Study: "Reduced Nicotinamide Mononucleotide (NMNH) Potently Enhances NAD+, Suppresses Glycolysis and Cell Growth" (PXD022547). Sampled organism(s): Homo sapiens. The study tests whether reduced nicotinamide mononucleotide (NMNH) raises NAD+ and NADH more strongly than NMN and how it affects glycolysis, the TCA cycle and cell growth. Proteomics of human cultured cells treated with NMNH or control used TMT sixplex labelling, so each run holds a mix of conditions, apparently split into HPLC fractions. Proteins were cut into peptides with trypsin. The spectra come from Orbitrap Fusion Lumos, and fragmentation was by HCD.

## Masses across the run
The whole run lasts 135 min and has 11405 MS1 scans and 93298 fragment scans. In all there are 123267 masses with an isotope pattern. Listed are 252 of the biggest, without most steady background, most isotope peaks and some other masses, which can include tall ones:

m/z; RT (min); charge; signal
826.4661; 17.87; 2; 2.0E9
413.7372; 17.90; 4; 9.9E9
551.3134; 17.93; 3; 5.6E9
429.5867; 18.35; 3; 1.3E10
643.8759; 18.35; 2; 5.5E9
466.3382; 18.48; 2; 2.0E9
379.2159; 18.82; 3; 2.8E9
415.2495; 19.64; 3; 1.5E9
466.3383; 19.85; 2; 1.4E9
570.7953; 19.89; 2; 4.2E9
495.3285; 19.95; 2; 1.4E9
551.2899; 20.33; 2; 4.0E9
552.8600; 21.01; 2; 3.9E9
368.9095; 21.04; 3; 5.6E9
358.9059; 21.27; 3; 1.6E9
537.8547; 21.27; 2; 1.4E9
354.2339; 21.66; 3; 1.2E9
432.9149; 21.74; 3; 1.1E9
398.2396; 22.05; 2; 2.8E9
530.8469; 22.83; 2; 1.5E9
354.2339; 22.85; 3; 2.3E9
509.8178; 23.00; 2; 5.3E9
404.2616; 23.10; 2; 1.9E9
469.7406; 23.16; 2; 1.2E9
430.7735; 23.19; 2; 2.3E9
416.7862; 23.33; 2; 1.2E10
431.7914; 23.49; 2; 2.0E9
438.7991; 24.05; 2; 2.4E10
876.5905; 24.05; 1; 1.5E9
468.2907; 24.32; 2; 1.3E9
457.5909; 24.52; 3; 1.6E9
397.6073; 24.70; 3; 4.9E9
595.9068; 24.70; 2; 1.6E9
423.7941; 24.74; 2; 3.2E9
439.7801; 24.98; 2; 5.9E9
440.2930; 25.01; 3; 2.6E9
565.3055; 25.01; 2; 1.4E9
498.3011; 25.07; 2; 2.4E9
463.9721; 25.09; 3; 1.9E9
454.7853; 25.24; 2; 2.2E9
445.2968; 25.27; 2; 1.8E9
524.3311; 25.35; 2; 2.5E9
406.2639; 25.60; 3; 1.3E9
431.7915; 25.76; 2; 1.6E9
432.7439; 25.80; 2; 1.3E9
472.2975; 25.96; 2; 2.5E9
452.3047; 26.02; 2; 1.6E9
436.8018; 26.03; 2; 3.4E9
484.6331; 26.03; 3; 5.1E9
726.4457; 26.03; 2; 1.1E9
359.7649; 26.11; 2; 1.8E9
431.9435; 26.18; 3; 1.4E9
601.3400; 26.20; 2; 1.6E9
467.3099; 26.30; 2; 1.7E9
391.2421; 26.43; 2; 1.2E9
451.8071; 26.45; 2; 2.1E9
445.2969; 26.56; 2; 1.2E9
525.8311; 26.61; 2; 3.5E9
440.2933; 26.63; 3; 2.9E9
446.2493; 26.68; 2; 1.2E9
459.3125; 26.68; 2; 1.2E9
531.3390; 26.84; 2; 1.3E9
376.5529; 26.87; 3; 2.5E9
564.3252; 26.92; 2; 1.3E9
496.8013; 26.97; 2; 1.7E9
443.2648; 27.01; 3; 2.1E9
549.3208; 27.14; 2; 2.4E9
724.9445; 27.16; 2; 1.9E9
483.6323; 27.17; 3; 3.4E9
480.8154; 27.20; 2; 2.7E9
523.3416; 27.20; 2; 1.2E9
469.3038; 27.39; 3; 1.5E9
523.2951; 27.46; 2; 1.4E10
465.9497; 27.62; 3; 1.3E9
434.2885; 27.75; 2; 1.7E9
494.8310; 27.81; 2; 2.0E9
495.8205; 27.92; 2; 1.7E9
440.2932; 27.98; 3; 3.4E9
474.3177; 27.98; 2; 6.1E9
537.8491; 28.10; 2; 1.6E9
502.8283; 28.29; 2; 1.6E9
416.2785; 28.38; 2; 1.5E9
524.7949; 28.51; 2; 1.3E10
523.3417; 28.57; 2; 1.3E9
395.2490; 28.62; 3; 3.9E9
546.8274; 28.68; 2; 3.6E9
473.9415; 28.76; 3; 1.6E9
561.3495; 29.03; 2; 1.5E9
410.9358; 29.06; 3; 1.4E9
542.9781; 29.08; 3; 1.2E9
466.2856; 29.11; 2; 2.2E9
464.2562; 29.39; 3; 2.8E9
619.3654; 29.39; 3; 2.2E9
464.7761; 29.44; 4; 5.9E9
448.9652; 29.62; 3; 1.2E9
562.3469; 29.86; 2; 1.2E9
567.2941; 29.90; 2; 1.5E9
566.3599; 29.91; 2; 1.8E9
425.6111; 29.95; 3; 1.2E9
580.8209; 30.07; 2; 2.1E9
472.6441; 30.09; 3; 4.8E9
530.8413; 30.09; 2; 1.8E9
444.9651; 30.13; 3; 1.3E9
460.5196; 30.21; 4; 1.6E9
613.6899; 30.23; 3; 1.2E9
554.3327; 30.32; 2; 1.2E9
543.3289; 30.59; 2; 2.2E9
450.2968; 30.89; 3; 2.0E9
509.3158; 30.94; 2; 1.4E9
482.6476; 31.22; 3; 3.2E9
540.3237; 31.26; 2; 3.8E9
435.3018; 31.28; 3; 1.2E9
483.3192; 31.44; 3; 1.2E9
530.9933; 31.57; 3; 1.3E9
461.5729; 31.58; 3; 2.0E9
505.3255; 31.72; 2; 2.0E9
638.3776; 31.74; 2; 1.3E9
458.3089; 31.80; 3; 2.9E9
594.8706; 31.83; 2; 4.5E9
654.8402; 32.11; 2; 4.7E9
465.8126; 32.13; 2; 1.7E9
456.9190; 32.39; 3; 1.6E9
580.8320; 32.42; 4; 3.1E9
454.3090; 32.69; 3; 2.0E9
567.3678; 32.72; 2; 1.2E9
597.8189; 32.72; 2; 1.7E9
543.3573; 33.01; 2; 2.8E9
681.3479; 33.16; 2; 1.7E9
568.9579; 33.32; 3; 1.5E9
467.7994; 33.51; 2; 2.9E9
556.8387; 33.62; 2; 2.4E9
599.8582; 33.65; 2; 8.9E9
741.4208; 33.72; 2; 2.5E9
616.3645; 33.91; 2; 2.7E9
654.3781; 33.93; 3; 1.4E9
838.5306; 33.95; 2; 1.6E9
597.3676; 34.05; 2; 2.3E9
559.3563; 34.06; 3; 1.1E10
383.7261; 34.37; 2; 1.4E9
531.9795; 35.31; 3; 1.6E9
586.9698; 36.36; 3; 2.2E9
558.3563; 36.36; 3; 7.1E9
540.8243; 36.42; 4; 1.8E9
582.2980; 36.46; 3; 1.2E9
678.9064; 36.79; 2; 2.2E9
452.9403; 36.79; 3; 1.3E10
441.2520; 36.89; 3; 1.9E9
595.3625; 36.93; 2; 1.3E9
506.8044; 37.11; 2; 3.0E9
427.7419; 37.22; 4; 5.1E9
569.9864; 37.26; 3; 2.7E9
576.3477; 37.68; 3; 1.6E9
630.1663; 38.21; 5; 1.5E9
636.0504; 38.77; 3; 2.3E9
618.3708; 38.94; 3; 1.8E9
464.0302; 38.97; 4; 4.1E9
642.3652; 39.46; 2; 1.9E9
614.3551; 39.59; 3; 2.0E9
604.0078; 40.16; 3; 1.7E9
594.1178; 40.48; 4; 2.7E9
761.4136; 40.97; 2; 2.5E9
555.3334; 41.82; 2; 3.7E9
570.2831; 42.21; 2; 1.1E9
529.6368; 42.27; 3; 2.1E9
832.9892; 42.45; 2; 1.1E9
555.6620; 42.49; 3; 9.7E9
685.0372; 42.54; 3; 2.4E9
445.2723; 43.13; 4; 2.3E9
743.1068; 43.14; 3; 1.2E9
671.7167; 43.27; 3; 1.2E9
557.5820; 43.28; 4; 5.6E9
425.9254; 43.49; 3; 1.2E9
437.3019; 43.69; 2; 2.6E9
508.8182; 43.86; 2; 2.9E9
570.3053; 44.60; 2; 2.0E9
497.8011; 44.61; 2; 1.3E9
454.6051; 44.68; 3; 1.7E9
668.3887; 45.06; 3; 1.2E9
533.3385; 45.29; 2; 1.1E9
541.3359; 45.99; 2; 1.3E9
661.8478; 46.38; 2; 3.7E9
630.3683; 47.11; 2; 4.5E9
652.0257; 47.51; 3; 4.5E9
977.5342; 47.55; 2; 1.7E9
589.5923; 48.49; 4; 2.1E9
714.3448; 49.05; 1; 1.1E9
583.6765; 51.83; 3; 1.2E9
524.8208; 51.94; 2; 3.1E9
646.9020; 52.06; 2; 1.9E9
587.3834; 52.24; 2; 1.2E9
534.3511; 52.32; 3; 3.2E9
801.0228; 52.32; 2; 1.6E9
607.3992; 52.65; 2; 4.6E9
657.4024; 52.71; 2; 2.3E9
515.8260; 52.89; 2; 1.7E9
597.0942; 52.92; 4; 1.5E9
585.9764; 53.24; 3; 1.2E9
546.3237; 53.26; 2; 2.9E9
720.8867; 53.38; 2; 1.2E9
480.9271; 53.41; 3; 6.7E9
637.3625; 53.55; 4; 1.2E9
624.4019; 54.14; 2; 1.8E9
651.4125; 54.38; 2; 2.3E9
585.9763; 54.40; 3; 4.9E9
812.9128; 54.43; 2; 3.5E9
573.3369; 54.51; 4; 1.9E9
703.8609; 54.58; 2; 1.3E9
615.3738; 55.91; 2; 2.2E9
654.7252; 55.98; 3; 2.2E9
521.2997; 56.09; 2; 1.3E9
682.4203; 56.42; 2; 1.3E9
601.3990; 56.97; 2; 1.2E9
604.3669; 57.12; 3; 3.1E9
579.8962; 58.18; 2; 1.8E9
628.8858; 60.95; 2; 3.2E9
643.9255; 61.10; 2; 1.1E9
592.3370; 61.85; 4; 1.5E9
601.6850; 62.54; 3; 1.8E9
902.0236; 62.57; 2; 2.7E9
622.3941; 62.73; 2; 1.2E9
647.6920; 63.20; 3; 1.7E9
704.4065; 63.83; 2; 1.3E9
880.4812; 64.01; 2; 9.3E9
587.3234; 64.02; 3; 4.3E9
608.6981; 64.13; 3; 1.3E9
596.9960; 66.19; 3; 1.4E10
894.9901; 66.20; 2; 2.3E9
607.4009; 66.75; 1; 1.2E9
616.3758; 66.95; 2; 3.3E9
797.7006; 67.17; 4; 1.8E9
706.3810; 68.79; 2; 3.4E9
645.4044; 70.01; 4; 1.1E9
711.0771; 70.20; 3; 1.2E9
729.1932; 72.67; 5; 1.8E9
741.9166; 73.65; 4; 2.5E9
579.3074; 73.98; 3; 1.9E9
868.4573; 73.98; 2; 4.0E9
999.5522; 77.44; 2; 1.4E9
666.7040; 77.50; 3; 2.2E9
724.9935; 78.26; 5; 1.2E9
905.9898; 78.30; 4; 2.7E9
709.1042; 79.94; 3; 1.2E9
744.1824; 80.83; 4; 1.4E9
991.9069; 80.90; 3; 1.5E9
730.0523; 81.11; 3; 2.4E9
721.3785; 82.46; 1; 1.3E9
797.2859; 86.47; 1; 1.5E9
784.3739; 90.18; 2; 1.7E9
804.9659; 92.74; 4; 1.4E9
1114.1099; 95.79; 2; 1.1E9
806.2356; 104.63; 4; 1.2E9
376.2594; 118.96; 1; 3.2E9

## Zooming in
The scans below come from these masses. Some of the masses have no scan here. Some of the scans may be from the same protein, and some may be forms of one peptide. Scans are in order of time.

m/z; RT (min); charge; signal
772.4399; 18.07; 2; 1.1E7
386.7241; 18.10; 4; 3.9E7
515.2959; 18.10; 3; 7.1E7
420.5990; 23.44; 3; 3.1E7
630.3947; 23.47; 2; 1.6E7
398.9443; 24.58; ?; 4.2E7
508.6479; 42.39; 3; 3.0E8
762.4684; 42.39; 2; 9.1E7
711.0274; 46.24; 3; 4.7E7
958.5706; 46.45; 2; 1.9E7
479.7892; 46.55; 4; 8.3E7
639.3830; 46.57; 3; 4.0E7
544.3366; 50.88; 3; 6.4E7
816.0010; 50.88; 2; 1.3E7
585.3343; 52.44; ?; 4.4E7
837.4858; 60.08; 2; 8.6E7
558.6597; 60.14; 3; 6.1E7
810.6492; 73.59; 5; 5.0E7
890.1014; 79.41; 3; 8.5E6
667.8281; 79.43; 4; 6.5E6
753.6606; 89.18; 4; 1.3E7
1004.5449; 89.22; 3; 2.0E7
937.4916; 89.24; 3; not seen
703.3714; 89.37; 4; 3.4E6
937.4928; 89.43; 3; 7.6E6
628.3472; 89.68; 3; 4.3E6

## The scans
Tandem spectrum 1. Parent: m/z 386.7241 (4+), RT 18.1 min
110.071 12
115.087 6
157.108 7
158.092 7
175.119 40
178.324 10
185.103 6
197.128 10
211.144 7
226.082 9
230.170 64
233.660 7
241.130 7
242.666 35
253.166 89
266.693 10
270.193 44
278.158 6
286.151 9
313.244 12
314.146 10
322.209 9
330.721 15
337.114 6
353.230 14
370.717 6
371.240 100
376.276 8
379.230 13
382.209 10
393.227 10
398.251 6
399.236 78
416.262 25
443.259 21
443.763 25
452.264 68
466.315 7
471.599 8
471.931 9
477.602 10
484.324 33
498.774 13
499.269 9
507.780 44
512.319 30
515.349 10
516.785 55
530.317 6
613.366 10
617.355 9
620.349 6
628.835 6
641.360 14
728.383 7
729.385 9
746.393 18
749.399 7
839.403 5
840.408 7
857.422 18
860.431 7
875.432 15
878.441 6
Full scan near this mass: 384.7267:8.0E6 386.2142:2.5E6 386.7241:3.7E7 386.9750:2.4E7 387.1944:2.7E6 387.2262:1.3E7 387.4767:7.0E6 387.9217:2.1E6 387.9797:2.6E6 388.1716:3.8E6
Fragment annotation: 157.108 -> y1-18, 158.092 -> y1-17, 175.119 -> y1, 230.170 -> tag ion, 253.166 -> b2-17, 266.693 -> y2^2, 270.193 -> b2, 286.151 -> int RE, 322.209 -> y3-17^2, 330.721 -> y3^2, 371.240 -> a3, 379.230 -> y4-17^2, 382.209 -> b3-17, 399.236 -> b3, 443.259 -> y5-18^2, 452.264 -> y5^2, 477.602 -> y9^3, 484.324 -> a4, 507.780 -> y6-18^2, 512.319 -> b4, 515.349 -> y2-17, 516.785 -> y6^2, 613.366 -> a5, 641.360 -> b5
Suggested sequence: LREIEENQK[TMT6plex]R (0.99)

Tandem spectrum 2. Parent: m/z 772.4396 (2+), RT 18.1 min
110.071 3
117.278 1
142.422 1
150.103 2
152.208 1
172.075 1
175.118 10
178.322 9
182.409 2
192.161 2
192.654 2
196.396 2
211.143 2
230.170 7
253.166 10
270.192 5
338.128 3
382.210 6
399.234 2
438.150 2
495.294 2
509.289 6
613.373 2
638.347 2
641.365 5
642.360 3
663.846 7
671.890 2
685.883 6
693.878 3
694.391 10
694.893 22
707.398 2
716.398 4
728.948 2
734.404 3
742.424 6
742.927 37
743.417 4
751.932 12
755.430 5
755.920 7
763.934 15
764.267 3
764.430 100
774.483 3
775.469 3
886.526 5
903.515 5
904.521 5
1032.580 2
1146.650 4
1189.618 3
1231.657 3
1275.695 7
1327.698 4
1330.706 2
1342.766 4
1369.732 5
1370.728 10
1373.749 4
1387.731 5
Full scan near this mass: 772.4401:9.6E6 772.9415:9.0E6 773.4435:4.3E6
The same neutral mass as scan 1, at another charge and at about the same time. Shared peaks include that scan's b2, b3, b5 and y1.
Fragment annotation: 175.118 -> y1, 230.170 -> tag ion, 253.166 -> b2-17, 270.192 -> b2, 382.210 -> b3-17, 399.234 -> b3, 495.294 -> b4-17, 641.365 -> b5, 707.398 -> y9-17^2, 763.934 -> p-17^2, 774.483 -> y4, 903.515 -> y5, 904.521 -> y5+i, 1032.580 -> y6
Suggested sequence: LREIEENQK[TMT6plex]R (0.99)

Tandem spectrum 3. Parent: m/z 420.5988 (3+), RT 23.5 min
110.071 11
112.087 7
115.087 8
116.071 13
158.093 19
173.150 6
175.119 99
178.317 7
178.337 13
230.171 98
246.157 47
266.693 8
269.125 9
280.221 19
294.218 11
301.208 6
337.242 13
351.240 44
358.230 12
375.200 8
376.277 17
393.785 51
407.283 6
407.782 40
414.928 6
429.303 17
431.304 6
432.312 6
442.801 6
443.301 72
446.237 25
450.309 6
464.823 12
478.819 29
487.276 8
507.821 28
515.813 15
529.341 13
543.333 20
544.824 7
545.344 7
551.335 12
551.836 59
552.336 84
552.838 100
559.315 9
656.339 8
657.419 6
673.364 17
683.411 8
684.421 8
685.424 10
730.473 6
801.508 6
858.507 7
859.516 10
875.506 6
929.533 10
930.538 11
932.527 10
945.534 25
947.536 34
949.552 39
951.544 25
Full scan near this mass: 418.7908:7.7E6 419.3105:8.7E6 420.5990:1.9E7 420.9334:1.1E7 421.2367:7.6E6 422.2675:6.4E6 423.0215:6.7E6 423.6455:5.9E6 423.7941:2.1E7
Fragment annotation: 112.087 -> R-17 immonium, 158.093 -> y1-17, 175.119 -> y1, 230.171 -> tag ion, 294.218 -> b1^2, 351.240 -> b2^2, 375.200 -> y3, 407.782 -> b3^2, 414.928 -> p-17^3, 443.301 -> b4^2, 446.237 -> y4, 478.819 -> b5^2, 656.339 -> y6-17, 673.364 -> y6
Suggested sequence: [TMT6plex]-K[TMT6plex]NIAAER (0.99)

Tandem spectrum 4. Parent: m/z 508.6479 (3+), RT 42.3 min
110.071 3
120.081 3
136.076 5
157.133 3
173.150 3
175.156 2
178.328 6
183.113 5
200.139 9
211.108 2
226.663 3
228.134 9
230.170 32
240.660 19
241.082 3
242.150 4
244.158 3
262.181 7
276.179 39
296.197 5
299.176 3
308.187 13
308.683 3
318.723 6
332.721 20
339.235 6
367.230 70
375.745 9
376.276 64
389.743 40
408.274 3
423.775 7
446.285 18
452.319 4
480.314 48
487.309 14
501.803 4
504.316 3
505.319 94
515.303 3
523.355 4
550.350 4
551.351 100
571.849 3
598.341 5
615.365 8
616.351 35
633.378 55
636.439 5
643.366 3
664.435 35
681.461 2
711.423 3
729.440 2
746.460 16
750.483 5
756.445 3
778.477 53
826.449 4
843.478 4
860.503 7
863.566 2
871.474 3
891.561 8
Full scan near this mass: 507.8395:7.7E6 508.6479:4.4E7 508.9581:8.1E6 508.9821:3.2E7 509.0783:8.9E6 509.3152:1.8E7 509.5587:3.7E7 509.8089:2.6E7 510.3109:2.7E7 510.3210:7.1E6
Fragment annotation: 110.071 -> H immonium, 200.139 -> int LN-28, 228.134 -> int LN, 230.170 -> tag ion, 240.660 -> b2^2, 242.150 -> int LQ, 244.158 -> y2-18^2, 276.179 -> b3^2, 308.187 -> y3-18^2, 308.683 -> y3-17^2, 332.721 -> b4^2, 339.235 -> a1, 367.230 -> b1, 376.276 -> y1, 389.743 -> b5^2, 446.285 -> b6^2, 452.319 -> a2, 480.314 -> b2, 487.309 -> y2-18, 501.803 -> b7-17^2, 505.319 -> y2, 523.355 -> a3, 551.351 -> b3, 615.365 -> y3-18, 616.351 -> y3-17, 633.378 -> y3, 636.439 -> a4, 664.435 -> b4, 729.440 -> y4-17, 746.460 -> y4, 750.483 -> a5, 778.477 -> b5, 843.478 -> y5-17, 860.503 -> y5, 863.566 -> a6, 891.561 -> b6
Suggested sequence: [TMT6plex]-HLALNLQEK[TMT6plex] (0.99)

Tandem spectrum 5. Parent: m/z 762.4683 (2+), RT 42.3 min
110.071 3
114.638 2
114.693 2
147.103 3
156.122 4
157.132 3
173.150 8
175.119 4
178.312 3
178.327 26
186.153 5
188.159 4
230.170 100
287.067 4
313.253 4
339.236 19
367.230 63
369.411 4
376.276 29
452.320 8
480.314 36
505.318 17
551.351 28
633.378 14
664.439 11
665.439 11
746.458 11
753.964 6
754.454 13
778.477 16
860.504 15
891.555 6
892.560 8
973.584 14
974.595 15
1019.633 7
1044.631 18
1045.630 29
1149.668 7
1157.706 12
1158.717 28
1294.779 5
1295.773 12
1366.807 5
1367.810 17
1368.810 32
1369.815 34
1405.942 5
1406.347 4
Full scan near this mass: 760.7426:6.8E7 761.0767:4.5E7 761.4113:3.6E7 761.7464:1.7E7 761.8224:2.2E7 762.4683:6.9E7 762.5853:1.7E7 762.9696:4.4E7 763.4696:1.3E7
Same neutral mass as scan 4, at another charge and at about the same time. Recurring here: scan 4's b4, b5, b6, y1, y2, y3, y4 and y5.
Fragment annotation: 110.071 -> H immonium, 230.170 -> tag ion, 339.236 -> a1, 367.230 -> b1, 376.276 -> y1, 452.320 -> a2, 480.314 -> b2, 505.318 -> y2, 551.351 -> b3, 633.378 -> y3, 664.439 -> b4, 746.458 -> y4, 753.964 -> p-17^2, 778.477 -> b5, 860.504 -> y5, 891.555 -> b6, 973.584 -> y6, 974.595 -> y6+i, 1044.631 -> y7, 1157.706 -> y8
Suggested sequence: [TMT6plex]-HLALNLQEK[TMT6plex] (0.99)

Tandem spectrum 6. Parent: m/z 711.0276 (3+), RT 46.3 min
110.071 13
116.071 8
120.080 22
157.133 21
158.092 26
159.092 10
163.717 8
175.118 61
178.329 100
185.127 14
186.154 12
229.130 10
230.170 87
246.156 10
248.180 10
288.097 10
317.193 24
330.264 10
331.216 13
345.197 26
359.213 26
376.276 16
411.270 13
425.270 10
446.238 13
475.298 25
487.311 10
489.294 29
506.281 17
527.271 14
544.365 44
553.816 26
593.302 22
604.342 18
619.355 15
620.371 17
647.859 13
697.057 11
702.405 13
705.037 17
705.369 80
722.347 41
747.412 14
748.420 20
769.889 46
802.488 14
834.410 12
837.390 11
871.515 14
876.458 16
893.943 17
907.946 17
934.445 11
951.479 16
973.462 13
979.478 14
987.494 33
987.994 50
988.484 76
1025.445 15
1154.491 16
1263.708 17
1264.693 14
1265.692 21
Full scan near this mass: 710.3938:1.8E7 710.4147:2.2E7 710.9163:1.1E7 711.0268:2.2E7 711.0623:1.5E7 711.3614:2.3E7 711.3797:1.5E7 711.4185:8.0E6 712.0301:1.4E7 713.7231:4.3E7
Fragment annotation: 120.080 -> F immonium, 158.092 -> y1-17, 175.118 -> y1, 229.130 -> y2-17, 230.170 -> tag ion, 246.156 -> y2, 317.193 -> y3, 345.197 -> b1, 425.270 -> b3^2, 446.238 -> y4, 489.294 -> b4^2, 553.816 -> b5^2, 593.302 -> y5, 604.342 -> b6^2, 647.859 -> b7^2, 705.369 -> b8^2, 722.347 -> y6, 769.889 -> b9^2, 834.410 -> b10-18^2, 893.943 -> y13^2, 907.946 -> b11^2, 1025.445 -> y9, 1154.491 -> y10
Suggested sequence: [TMT6plex]-DK[TMT6plex]FQETSDEFEAAR (0.99)

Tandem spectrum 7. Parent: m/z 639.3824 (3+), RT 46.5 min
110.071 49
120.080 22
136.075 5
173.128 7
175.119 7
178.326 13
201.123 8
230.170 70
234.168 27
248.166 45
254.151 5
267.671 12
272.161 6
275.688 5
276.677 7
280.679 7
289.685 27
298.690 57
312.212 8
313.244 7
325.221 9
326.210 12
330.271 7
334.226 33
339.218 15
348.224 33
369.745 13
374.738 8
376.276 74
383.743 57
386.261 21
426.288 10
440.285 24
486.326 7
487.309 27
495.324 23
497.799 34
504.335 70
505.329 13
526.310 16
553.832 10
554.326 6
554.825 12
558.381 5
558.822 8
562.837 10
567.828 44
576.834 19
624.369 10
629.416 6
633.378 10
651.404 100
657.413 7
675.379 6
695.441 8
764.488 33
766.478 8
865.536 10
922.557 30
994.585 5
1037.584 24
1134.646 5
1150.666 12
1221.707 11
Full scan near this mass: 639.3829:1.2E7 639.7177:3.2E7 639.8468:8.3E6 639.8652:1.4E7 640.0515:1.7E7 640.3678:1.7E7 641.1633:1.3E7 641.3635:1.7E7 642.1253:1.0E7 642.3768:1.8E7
Fragment annotation: 110.071 -> H immonium, 120.080 -> F immonium, 173.128 -> int TV-28, 201.123 -> int TV, 230.170 -> tag ion, 248.166 -> b2^2, 254.151 -> int TVA-18, 272.161 -> int TVA, 289.685 -> b3-18^2, 298.690 -> b3^2, 339.218 -> b4-18^2, 348.224 -> b4^2, 374.738 -> b5-18^2, 376.276 -> y1, 383.743 -> b5^2, 440.285 -> b6^2, 486.326 -> y2-18, 487.309 -> y2-17, 495.324 -> b2, 497.799 -> b7^2, 504.335 -> y2, 526.310 -> b8^2, 558.381 -> int K[TMT6plex]TV, 567.828 -> b9-18^2, 576.834 -> b9^2, 624.369 -> b10-18^2, 629.416 -> int K[TMT6plex]TVA, 633.378 -> b10^2, 651.404 -> y3, 695.441 -> b4, 764.488 -> y4, 766.478 -> b5, 865.536 -> y5, 922.557 -> y6, 994.585 -> b7, 1037.584 -> y7, 1134.646 -> b9-18, 1150.666 -> y8, 1221.707 -> y9
Suggested sequence: HK[TMT6plex]TVALDGTLFQK[TMT6plex] (0.99)

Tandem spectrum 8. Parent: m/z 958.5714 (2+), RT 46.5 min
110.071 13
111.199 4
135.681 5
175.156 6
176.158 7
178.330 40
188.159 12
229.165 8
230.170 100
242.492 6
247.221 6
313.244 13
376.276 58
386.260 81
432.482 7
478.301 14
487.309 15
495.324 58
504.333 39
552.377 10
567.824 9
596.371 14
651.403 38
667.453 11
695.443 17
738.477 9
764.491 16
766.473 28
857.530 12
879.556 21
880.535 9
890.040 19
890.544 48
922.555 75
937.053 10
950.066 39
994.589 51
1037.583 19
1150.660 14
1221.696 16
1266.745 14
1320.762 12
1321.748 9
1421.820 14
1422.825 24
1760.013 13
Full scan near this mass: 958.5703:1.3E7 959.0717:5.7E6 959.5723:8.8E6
Same neutral mass as scan 7, at another charge and at about the same time. Shared peaks include scan 7's y1, y2, y3, y4, y6, y7, y8 and y9.
Fragment annotation: 110.071 -> H immonium, 230.170 -> tag ion, 376.276 -> y1, 478.301 -> b2-17, 487.309 -> y2-17, 495.324 -> b2, 504.333 -> y2, 567.824 -> b9-18^2, 596.371 -> b3, 651.403 -> y3, 695.443 -> b4, 738.477 -> a5, 764.491 -> y4, 766.473 -> b5, 879.556 -> b6, 890.040 -> y12^2, 922.555 -> y6, 950.066 -> p-17^2, 994.589 -> b7, 1037.583 -> y7, 1150.660 -> y8, 1221.696 -> y9, 1320.762 -> y10, 1421.820 -> y11, 1422.825 -> y11+i
Suggested sequence: HK[TMT6plex]TVALDGTLFQK[TMT6plex] (0.99)

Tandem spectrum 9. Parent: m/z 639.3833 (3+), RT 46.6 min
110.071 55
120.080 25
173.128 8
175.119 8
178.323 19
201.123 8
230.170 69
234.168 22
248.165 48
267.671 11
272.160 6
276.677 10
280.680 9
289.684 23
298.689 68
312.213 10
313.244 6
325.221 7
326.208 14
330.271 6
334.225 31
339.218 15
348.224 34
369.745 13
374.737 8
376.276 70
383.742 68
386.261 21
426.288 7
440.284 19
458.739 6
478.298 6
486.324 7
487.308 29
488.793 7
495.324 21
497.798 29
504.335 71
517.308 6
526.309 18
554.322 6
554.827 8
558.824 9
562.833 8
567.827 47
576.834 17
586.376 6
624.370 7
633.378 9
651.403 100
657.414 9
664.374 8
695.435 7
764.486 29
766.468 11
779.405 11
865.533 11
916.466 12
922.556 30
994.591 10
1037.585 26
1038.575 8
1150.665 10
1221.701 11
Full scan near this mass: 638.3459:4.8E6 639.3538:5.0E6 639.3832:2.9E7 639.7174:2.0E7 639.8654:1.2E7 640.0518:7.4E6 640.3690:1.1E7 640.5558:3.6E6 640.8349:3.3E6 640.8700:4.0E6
The same neutral mass as scan 8, at another charge and at about the same time. The peaks in common include scan 8's y1, y2, y3, y4, y6, y7, y8 and y9.
Fragment annotation: 110.071 -> H immonium, 120.080 -> F immonium, 173.128 -> int TV-28, 201.123 -> int TV, 230.170 -> tag ion, 248.165 -> b2^2, 272.160 -> int TVA, 289.684 -> b3-18^2, 298.689 -> b3^2, 326.208 -> y3^2, 339.218 -> b4-18^2, 348.224 -> b4^2, 374.737 -> b5-18^2, 376.276 -> y1, 383.742 -> b5^2, 440.284 -> b6^2, 478.298 -> b2-17, 486.324 -> y2-18, 487.308 -> y2-17, 488.793 -> b7-18^2, 495.324 -> b2, 497.798 -> b7^2, 504.335 -> y2, 517.308 -> b8-18^2, 526.309 -> b8^2, 567.827 -> b9-18^2, 576.834 -> b9^2, 624.370 -> b10-18^2, 633.378 -> b10^2, 651.403 -> y3, 695.435 -> b4, 764.486 -> y4, 865.533 -> y5, 922.556 -> y6, 994.591 -> b7, 1037.585 -> y7, 1150.665 -> y8, 1221.701 -> y9
Suggested sequence: HK[TMT6plex]TVALDGTLFQK[TMT6plex] (0.99)

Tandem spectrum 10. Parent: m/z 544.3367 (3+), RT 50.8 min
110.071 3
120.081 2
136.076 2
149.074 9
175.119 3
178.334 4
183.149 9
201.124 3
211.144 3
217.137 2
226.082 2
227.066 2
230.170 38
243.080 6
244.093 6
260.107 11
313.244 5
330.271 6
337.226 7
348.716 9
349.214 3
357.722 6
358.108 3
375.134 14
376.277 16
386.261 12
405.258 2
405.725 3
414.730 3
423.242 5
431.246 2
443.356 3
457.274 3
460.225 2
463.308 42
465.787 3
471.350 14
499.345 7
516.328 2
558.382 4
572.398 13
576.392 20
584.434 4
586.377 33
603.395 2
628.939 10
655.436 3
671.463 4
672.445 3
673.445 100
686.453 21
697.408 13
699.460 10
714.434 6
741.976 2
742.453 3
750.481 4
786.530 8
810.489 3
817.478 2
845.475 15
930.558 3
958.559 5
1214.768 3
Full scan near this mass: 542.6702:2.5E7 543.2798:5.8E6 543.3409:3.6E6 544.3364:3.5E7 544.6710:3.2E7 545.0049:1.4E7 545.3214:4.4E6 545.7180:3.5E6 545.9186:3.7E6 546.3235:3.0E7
Fragment annotation: 183.149 -> int LP-28, 201.124 -> int LS, 211.144 -> int LP, 230.170 -> tag ion, 243.080 -> b2-17, 244.093 -> int QD, 260.107 -> b2, 337.226 -> y4^2, 358.108 -> b3-17, 375.134 -> b3, 376.277 -> y1, 414.730 -> b5-17^2, 423.242 -> b5^2, 443.356 -> int IK[TMT6plex]-28, 463.308 -> y2, 471.350 -> int IK[TMT6plex], 558.382 -> y3-18, 572.398 -> y6^2, 576.392 -> y3, 584.434 -> int IK[TMT6plex]L, 586.377 -> int DIK[TMT6plex], 628.939 -> y7^2, 655.436 -> y4-18, 673.445 -> y4, 686.453 -> y8^2, 699.460 -> int DIK[TMT6plex]L, 714.434 -> int QDIK[TMT6plex], 741.976 -> y9-17^2, 750.481 -> y9^2, 786.530 -> y5, 817.478 -> a5, 845.475 -> b5, 958.559 -> b6
Suggested sequence: MQDIK[TMT6plex]LPLSK[TMT6plex] (0.99)

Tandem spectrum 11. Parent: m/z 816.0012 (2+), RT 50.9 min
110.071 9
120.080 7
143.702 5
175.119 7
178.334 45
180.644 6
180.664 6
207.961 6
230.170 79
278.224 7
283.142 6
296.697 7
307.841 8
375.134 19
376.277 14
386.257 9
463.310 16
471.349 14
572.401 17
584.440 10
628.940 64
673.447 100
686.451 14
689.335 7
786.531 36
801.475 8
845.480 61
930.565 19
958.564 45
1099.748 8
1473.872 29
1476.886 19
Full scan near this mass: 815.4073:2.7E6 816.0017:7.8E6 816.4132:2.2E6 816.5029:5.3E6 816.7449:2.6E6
Same neutral mass as scan 10, at another charge and at about the same time. Recurring here: that scan's b6, y1, y2, y4, y5, y6^2, y7^2 and y8^2.
Fragment annotation: 230.170 -> tag ion, 375.134 -> b3, 376.277 -> y1, 463.310 -> y2, 471.349 -> int IK[TMT6plex], 572.401 -> y6^2, 584.440 -> int IK[TMT6plex]L, 628.940 -> y7^2, 673.447 -> y4, 686.451 -> y8^2, 786.531 -> y5, 845.480 -> b5, 930.565 -> a6, 958.564 -> b6
Suggested sequence: MQDIK[TMT6plex]LPLSK[TMT6plex] (0.99)

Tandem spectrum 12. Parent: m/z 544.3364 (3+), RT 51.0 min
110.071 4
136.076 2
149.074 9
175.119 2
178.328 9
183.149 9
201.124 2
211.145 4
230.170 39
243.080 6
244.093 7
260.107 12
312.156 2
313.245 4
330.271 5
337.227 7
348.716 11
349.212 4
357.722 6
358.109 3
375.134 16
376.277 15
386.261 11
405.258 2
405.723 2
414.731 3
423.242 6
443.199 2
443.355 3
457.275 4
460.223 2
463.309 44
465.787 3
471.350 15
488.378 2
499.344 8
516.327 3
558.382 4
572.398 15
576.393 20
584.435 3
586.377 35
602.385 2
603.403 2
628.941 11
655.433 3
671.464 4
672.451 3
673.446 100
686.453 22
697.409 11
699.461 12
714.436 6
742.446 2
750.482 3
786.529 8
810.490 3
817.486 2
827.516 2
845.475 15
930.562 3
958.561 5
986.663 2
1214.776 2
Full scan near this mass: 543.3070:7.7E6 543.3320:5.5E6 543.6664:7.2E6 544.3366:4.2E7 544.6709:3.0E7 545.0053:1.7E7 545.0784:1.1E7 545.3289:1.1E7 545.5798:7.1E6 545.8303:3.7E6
The same neutral mass as scan 11, at another charge and at about the same time. The peaks in common include scan 11's b6, y1, y2, y4, y5, y6^2, y7^2 and y8^2.
Fragment annotation: 183.149 -> int LP-28, 201.124 -> int LS, 211.145 -> int LP, 230.170 -> tag ion, 243.080 -> b2-17, 244.093 -> int QD, 260.107 -> b2, 337.227 -> y4^2, 358.109 -> b3-17, 375.134 -> b3, 376.277 -> y1, 414.731 -> b5-17^2, 423.242 -> b5^2, 443.355 -> int IK[TMT6plex]-28, 463.309 -> y2, 471.350 -> int IK[TMT6plex], 558.382 -> y3-18, 572.398 -> y6^2, 576.393 -> y3, 584.435 -> int IK[TMT6plex]L, 586.377 -> int DIK[TMT6plex], 628.941 -> y7^2, 655.433 -> y4-18, 673.446 -> y4, 686.453 -> y8^2, 699.461 -> int DIK[TMT6plex]L, 714.436 -> int QDIK[TMT6plex], 750.482 -> y9^2, 786.529 -> y5, 817.486 -> a5, 845.475 -> b5, 930.562 -> a6, 958.561 -> b6
Suggested sequence: MQDIK[TMT6plex]LPLSK[TMT6plex] (0.99)

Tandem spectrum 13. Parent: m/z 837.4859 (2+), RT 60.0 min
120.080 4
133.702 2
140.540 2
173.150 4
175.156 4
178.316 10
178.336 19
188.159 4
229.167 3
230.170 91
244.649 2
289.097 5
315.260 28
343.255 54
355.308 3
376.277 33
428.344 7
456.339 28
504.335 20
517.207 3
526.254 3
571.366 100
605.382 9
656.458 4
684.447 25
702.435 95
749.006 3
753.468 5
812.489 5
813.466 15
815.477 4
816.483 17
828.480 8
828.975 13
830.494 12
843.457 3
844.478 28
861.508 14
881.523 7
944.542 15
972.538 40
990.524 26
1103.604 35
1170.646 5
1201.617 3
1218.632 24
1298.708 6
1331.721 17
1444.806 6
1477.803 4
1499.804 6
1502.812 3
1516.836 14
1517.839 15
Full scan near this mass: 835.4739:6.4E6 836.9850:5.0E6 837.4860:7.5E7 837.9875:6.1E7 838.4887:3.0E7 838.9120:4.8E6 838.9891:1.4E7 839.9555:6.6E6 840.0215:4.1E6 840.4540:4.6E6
Fragment annotation: 230.170 -> tag ion, 289.097 -> int C[Carbamidomethyl]Q, 315.260 -> a1, 343.255 -> b1, 376.277 -> y1, 428.344 -> a2, 456.339 -> b2, 504.335 -> y2, 517.207 -> int DLC[Carbamidomethyl]Q, 571.366 -> b3, 605.382 -> y3, 656.458 -> a4, 684.447 -> b4, 702.435 -> y4, 812.489 -> y5-18, 813.466 -> y5-17, 816.483 -> a5, 828.480 -> p-18^2, 828.975 -> p-17^2, 830.494 -> y5, 844.478 -> b5, 944.542 -> a6, 972.538 -> b6, 990.524 -> y6, 1103.604 -> y7, 1170.646 -> b8, 1201.617 -> y8-17, 1218.632 -> y8, 1298.708 -> b9, 1331.721 -> y9
Suggested sequence: [TMT6plex]-LIDLC[Carbamidomethyl]QPTQK[TMT6plex] (0.99)

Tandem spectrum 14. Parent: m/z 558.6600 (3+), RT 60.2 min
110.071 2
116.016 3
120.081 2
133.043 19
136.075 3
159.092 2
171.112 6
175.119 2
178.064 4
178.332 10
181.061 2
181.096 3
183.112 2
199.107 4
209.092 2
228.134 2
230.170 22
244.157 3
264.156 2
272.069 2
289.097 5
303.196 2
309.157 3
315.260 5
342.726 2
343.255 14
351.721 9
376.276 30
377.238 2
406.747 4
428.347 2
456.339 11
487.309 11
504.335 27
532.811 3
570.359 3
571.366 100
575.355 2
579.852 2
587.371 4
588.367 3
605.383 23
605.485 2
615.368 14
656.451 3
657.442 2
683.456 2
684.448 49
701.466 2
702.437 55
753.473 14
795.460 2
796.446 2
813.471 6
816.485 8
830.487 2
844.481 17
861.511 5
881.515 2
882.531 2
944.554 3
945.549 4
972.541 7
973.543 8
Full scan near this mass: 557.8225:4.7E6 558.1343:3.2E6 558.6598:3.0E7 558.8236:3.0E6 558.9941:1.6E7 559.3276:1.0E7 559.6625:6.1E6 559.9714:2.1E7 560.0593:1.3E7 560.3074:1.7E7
Same neutral mass as scan 13, at another charge and at about the same time. The peaks in common include scan 13's b3, b4, b5, b6, y1, y2, y3 and y4.
Fragment annotation: 133.043 -> C(cam) immonium, 171.112 -> int PT-28, 181.096 -> int PT-18, 199.107 -> int PT, 230.170 -> tag ion, 244.157 -> y2-17^2, 289.097 -> int C[Carbamidomethyl]Q, 303.196 -> y3^2, 315.260 -> a1, 343.255 -> b1, 351.721 -> y4^2, 376.276 -> y1, 406.747 -> y5-18^2, 428.347 -> a2, 456.339 -> b2, 487.309 -> y2-17, 504.335 -> y2, 571.366 -> b3, 587.371 -> y3-18, 605.383 -> y3, 656.451 -> a4, 684.448 -> b4, 702.437 -> y4, 813.471 -> y5-17, 816.485 -> a5, 844.481 -> b5, 972.541 -> b6, 973.543 -> b6+i
Suggested sequence: [TMT6plex]-LIDLC[Carbamidomethyl]QPTQK[TMT6plex] (0.99)

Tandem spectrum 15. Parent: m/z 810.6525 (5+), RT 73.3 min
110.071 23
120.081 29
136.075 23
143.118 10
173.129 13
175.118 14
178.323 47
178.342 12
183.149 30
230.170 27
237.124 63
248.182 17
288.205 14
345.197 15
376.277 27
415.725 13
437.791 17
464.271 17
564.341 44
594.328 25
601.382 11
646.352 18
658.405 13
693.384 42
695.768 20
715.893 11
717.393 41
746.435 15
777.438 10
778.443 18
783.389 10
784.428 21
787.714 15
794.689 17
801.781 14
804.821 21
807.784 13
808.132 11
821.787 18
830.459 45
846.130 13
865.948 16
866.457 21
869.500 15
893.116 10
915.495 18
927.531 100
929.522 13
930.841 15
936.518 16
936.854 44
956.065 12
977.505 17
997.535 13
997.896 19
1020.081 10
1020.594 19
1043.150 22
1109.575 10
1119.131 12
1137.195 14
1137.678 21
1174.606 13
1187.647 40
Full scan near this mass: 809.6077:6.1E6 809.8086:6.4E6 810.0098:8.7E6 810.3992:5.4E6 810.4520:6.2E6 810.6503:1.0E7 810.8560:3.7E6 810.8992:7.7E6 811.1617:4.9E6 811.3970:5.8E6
Fragment annotation: 110.071 -> H immonium, 175.118 -> y1, 230.170 -> tag ion, 288.205 -> y2, 464.271 -> y8^2, 646.352 -> y5, 717.393 -> y6, 746.435 -> b18^3, 807.784 -> b20^3, 830.459 -> y7, 927.531 -> y8, 936.518 -> b24^3, 936.854 -> b24^3+i, 1020.081 -> b16^2, 1119.131 -> b18^2
Suggested sequence: [TMT6plex]-SSSSLLASPGHISVK[TMT6plex]EPTPSIASDISLPIATQELR with an M+2 precursor (0.55)

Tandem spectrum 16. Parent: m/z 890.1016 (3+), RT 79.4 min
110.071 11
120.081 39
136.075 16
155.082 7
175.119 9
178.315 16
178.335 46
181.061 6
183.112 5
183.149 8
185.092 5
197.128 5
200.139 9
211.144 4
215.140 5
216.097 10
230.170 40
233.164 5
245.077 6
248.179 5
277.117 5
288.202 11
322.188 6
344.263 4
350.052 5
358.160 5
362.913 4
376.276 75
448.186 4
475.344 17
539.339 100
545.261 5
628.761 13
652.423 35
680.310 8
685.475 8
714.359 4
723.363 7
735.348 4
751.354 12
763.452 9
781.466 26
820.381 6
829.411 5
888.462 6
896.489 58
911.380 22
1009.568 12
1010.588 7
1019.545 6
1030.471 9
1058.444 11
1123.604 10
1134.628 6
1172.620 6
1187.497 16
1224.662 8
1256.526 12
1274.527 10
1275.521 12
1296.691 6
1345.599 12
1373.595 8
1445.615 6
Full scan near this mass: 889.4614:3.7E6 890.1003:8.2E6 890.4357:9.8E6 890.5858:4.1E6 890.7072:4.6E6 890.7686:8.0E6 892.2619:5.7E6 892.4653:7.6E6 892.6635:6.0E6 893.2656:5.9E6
Fragment annotation: 120.081 -> F immonium, 136.075 -> Y immonium, 216.097 -> int TN, 230.170 -> tag ion, 245.077 -> int DE, 277.117 -> int FE, 358.160 -> int IDE, 376.276 -> y1, 539.339 -> y2, 628.761 -> b10-18^2, 652.423 -> y3, 680.310 -> b5, 751.354 -> b6, 763.452 -> y4-18, 781.466 -> y4, 896.489 -> y5, 911.380 -> b7, 1009.568 -> y6, 1058.444 -> b8, 1123.604 -> y7, 1187.497 -> b9, 1224.662 -> y8, 1256.526 -> b10-18, 1274.527 -> b10, 1275.521 -> b10+i, 1345.599 -> a11, 1373.595 -> b11
Suggested sequence: FDRFNAC[Carbamidomethyl]FESVATNIDEIYK[TMT6plex] (0.99)

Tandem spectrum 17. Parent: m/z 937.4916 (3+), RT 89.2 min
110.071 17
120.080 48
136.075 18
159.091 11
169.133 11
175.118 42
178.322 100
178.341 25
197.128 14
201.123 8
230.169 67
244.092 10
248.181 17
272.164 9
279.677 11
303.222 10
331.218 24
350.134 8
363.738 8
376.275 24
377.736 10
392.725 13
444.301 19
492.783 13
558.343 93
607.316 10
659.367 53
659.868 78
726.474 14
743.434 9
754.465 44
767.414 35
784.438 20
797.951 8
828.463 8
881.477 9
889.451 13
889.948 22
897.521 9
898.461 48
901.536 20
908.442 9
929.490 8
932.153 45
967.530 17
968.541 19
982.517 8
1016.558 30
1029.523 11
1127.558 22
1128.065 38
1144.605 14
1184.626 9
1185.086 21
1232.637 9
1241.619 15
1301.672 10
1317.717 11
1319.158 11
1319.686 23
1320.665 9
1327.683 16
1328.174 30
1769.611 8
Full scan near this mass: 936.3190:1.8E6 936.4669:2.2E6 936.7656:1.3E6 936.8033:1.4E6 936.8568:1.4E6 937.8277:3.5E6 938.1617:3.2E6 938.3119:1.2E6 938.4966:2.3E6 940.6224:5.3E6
Fragment annotation: 120.080 -> F immonium, 175.118 -> y1, 230.169 -> tag ion, 279.677 -> y4^2, 303.222 -> a1, 331.218 -> b1, 350.134 -> int SFD, 392.725 -> y6^2, 444.301 -> b2, 492.783 -> y8^2, 558.343 -> b3, 659.367 -> y11^2, 659.868 -> y11^2+i, 726.474 -> a5, 754.465 -> b5, 767.414 -> y6-17, 784.438 -> y6, 889.451 -> y15-17^2, 889.948 -> y15-17^2+i, 897.521 -> y7, 901.536 -> b6, 967.530 -> y8-17, 968.541 -> y8-17+i, 1016.558 -> b7, 1144.605 -> b8, 1317.717 -> y11
Suggested sequence: [TMT6plex]-TLNPVFDQSFDFSVSLPEVQRR (0.99)

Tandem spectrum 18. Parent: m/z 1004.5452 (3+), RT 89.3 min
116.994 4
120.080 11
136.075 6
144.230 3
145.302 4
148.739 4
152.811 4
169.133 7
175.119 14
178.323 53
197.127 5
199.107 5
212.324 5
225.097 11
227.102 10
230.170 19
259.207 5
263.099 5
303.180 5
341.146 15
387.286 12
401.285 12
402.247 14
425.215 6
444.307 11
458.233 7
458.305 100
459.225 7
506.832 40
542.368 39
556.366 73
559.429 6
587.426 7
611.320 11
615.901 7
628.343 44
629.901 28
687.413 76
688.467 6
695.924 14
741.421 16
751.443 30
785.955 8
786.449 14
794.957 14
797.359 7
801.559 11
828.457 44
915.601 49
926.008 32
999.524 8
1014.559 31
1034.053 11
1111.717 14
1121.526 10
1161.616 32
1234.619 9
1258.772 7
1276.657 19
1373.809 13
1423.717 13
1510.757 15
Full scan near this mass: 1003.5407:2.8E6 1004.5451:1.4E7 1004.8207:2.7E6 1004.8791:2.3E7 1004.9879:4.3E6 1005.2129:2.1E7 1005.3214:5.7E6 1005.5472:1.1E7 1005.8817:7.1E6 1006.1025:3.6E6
Fragment annotation: 120.080 -> F immonium, 169.133 -> int PV-28, 175.119 -> y1, 197.127 -> int PV, 199.107 -> int PE-28, 227.102 -> int PE, 230.170 -> tag ion, 303.180 -> y2, 401.285 -> b3^2, 402.247 -> y3, 458.305 -> b4^2, 459.225 -> int PVFD, 506.832 -> b5^2, 556.366 -> b6^2, 559.429 -> a1, 587.426 -> b1, 611.320 -> y5-17, 628.343 -> y5, 629.901 -> b7^2, 687.413 -> b8^2, 688.467 -> b2, 741.421 -> y6, 751.443 -> b9^2, 785.955 -> b10-18^2, 786.449 -> b10-17^2, 794.957 -> b10^2, 801.559 -> b3, 828.457 -> y7, 915.601 -> b4, 926.008 -> b12^2, 999.524 -> b13^2, 1014.559 -> y9, 1034.053 -> b14-18^2, 1111.717 -> b6, 1161.616 -> y10, 1258.772 -> b7, 1276.657 -> y11, 1373.809 -> b8, 1423.717 -> y12, 1510.757 -> y13
Suggested sequence: [TMT6plex]-K[TMT6plex]TLNPVFDQSFDFSVSLPEVQR (0.99)

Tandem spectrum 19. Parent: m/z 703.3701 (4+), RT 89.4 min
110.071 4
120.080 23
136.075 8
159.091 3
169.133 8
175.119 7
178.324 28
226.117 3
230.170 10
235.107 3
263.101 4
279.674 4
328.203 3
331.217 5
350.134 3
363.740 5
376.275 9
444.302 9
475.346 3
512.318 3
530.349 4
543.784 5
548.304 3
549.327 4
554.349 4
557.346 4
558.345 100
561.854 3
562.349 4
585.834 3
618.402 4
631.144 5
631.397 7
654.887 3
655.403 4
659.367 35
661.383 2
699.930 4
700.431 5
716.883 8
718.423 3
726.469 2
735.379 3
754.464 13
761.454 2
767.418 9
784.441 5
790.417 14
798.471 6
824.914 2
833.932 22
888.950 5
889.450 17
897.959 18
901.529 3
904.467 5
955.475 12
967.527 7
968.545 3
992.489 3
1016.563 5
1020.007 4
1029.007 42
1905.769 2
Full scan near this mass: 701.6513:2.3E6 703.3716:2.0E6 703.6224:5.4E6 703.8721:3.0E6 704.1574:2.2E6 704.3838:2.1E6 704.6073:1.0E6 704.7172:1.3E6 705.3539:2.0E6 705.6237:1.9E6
Same neutral mass as scan 17, in a different charge state and at about the same time. The peaks in common include that scan's b3, b5, b6, b7, y1, y4^2, y6 and y11^2.
Fragment annotation: 120.080 -> F immonium, 175.119 -> y1, 230.170 -> tag ion, 235.107 -> int SF, 263.101 -> int FD, 279.674 -> y4^2, 331.217 -> b1, 350.134 -> int SFD, 444.302 -> b2, 530.349 -> a3, 558.345 -> b3, 585.834 -> y10^2, 655.403 -> b4, 659.367 -> y11^2, 716.883 -> y12^2, 726.469 -> a5, 754.464 -> b5, 767.418 -> y6-17, 784.441 -> y6, 790.417 -> y13^2, 833.932 -> y14^2, 888.950 -> y15-18^2, 889.450 -> y15-17^2, 897.959 -> y15^2, 901.529 -> b6, 955.475 -> y16^2, 967.527 -> y8-17, 1016.563 -> b7, 1020.007 -> y17-18^2, 1029.007 -> y17^2
Suggested sequence: [TMT6plex]-TLNPVFDQSFDFSVSLPEVQRR (0.99)

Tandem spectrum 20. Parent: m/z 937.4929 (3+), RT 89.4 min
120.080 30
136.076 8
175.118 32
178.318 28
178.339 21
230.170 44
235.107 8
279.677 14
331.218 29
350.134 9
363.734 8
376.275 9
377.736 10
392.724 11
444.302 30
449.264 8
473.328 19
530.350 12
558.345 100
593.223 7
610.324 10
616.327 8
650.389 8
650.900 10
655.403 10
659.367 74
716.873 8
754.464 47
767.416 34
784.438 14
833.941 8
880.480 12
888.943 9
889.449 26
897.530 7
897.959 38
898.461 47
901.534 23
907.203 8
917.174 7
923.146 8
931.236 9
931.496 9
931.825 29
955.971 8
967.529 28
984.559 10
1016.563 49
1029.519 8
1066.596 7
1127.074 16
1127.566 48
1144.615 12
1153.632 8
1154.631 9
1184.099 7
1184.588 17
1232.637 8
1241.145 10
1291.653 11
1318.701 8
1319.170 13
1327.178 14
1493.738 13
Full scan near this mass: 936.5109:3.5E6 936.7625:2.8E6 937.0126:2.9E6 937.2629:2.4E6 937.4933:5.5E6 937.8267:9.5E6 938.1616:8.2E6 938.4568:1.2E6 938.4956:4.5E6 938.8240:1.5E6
Same precursor as scan 17 and at about the same time. Shared peaks include that scan's b7, b8, y1, y4^2, y6, y6^2, y7 and y11^2.
Fragment annotation: 120.080 -> F immonium, 175.118 -> y1, 230.170 -> tag ion, 235.107 -> int SF, 279.677 -> y4^2, 331.218 -> b1, 350.134 -> int SFD, 392.724 -> y6^2, 444.302 -> b2, 449.264 -> y7^2, 530.350 -> a3, 558.345 -> b3, 655.403 -> b4, 659.367 -> y11^2, 716.873 -> y12^2, 754.464 -> b5, 767.416 -> y6-17, 784.438 -> y6, 833.941 -> y14^2, 888.943 -> y15-18^2, 889.449 -> y15-17^2, 897.530 -> y7, 897.959 -> y15^2, 898.461 -> y15^2+i, 901.534 -> b6, 931.496 -> p-18^3, 931.825 -> p-17^3, 967.529 -> y8-17, 984.559 -> y8, 1016.563 -> b7, 1066.596 -> y9-17, 1127.074 -> y19^2, 1144.615 -> b8, 1153.632 -> y10-17, 1154.631 -> y10-17+i, 1184.099 -> y20^2, 1318.701 -> b21^2, 1493.738 -> b11
Suggested sequence: [TMT6plex]-TLNPVFDQSFDFSVSLPEVQRR (0.99)

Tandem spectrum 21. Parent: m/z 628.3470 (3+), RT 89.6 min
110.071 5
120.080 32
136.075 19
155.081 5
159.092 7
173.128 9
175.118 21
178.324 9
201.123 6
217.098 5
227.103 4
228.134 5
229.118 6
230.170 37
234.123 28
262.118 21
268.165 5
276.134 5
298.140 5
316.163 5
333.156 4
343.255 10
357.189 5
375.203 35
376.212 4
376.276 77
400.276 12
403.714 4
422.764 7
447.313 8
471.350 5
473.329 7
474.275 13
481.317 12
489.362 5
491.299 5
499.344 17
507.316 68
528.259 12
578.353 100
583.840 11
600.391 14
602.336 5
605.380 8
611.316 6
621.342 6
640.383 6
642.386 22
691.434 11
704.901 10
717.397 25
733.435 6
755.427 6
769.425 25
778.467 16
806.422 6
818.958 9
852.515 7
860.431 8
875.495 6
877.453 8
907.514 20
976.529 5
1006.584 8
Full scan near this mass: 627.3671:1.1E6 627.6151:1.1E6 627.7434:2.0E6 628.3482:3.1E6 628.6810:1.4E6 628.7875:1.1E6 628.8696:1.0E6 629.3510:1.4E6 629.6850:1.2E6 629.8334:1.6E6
Fragment annotation: 120.080 -> F immonium, 173.128 -> int SI-28, 201.123 -> int SI, 228.134 -> int GAV, 229.118 -> int VE, 230.170 -> tag ion, 234.123 -> a2, 262.118 -> b2, 276.134 -> int FQ, 333.156 -> int FQG, 357.189 -> b3-18, 375.203 -> b3, 376.276 -> y1, 474.275 -> b4, 507.316 -> y2, 578.353 -> y3, 621.342 -> b5, 691.434 -> y4, 778.467 -> y5, 806.422 -> b7, 860.431 -> b8-17, 877.453 -> b8, 907.514 -> y6, 976.529 -> b9, 1006.584 -> y7
Suggested sequence: NFLVFQGAVESIAMK[TMT6plex] (0.99)

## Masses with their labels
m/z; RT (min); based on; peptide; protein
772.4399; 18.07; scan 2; LREIEENQK[TMT6plex]R; SMC1A
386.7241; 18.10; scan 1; LREIEENQK[TMT6plex]R; SMC1A
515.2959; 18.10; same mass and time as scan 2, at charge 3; LREIEENQK[TMT6plex]R; SMC1A
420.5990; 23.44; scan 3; [TMT6plex]-K[TMT6plex]NIAAER; SMC1A (or a close relative)
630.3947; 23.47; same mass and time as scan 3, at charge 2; [TMT6plex]-K[TMT6plex]NIAAER; SMC1A (or a close relative)
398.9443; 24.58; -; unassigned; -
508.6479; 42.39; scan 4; [TMT6plex]-HLALNLQEK[TMT6plex]; SMC1A
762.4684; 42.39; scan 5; [TMT6plex]-HLALNLQEK[TMT6plex]; SMC1A
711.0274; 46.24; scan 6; [TMT6plex]-DK[TMT6plex]FQETSDEFEAAR; SMC1A
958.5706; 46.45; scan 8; HK[TMT6plex]TVALDGTLFQK[TMT6plex]; SMC1A
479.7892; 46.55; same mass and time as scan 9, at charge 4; HK[TMT6plex]TVALDGTLFQK[TMT6plex]; SMC1A
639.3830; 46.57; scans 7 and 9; HK[TMT6plex]TVALDGTLFQK[TMT6plex]; SMC1A
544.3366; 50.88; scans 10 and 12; MQDIK[TMT6plex]LPLSK[TMT6plex]; SMC1A
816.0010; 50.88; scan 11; MQDIK[TMT6plex]LPLSK[TMT6plex]; SMC1A
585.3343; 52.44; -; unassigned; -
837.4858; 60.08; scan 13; [TMT6plex]-LIDLC[Carbamidomethyl]QPTQK[TMT6plex]; SMC1A
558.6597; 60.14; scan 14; [TMT6plex]-LIDLC[Carbamidomethyl]QPTQK[TMT6plex]; SMC1A
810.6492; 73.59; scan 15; [TMT6plex]-SSSSLLASPGHISVK[TMT6plex]EPTPSIASDISLPIATQELR with an M+2 precursor (uncertain); ESYT2, if the peptide is right
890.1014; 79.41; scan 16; FDRFNAC[Carbamidomethyl]FESVATNIDEIYK[TMT6plex]; SMC1A
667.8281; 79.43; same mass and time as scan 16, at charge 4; FDRFNAC[Carbamidomethyl]FESVATNIDEIYK[TMT6plex]; SMC1A
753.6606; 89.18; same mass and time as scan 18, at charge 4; [TMT6plex]-K[TMT6plex]TLNPVFDQSFDFSVSLPEVQR; ESYT2
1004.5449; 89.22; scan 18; [TMT6plex]-K[TMT6plex]TLNPVFDQSFDFSVSLPEVQR; ESYT2
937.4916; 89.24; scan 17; [TMT6plex]-TLNPVFDQSFDFSVSLPEVQRR; ESYT2
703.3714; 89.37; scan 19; [TMT6plex]-TLNPVFDQSFDFSVSLPEVQRR; ESYT2
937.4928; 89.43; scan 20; [TMT6plex]-TLNPVFDQSFDFSVSLPEVQRR; ESYT2
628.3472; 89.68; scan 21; NFLVFQGAVESIAMK[TMT6plex]; SMC1A

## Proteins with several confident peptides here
- Scans 1, 2, 3, 4, 5, 6, 7, 8, 9, 10, 11, 12, 13, 14, 16 and 21: 9 peptides of Structural maintenance of chromosomes protein 1A (SMC1A, Q14683). These scans cover residues 132-146, 190-196, 425-434, 519-528, 636-648, 726-734, 935-944, 1036-1049 and 1067-1086 of its 1233 residues. 1 of the peptides could also come from a close relative.
- Scans 17, 18, 19 and 20: 2 peptides of Extended synaptotagmin-2 (ESYT2, A0FGR8). These scans cover residues 846-868 of its 921 residues. Scan 15 may belong here too.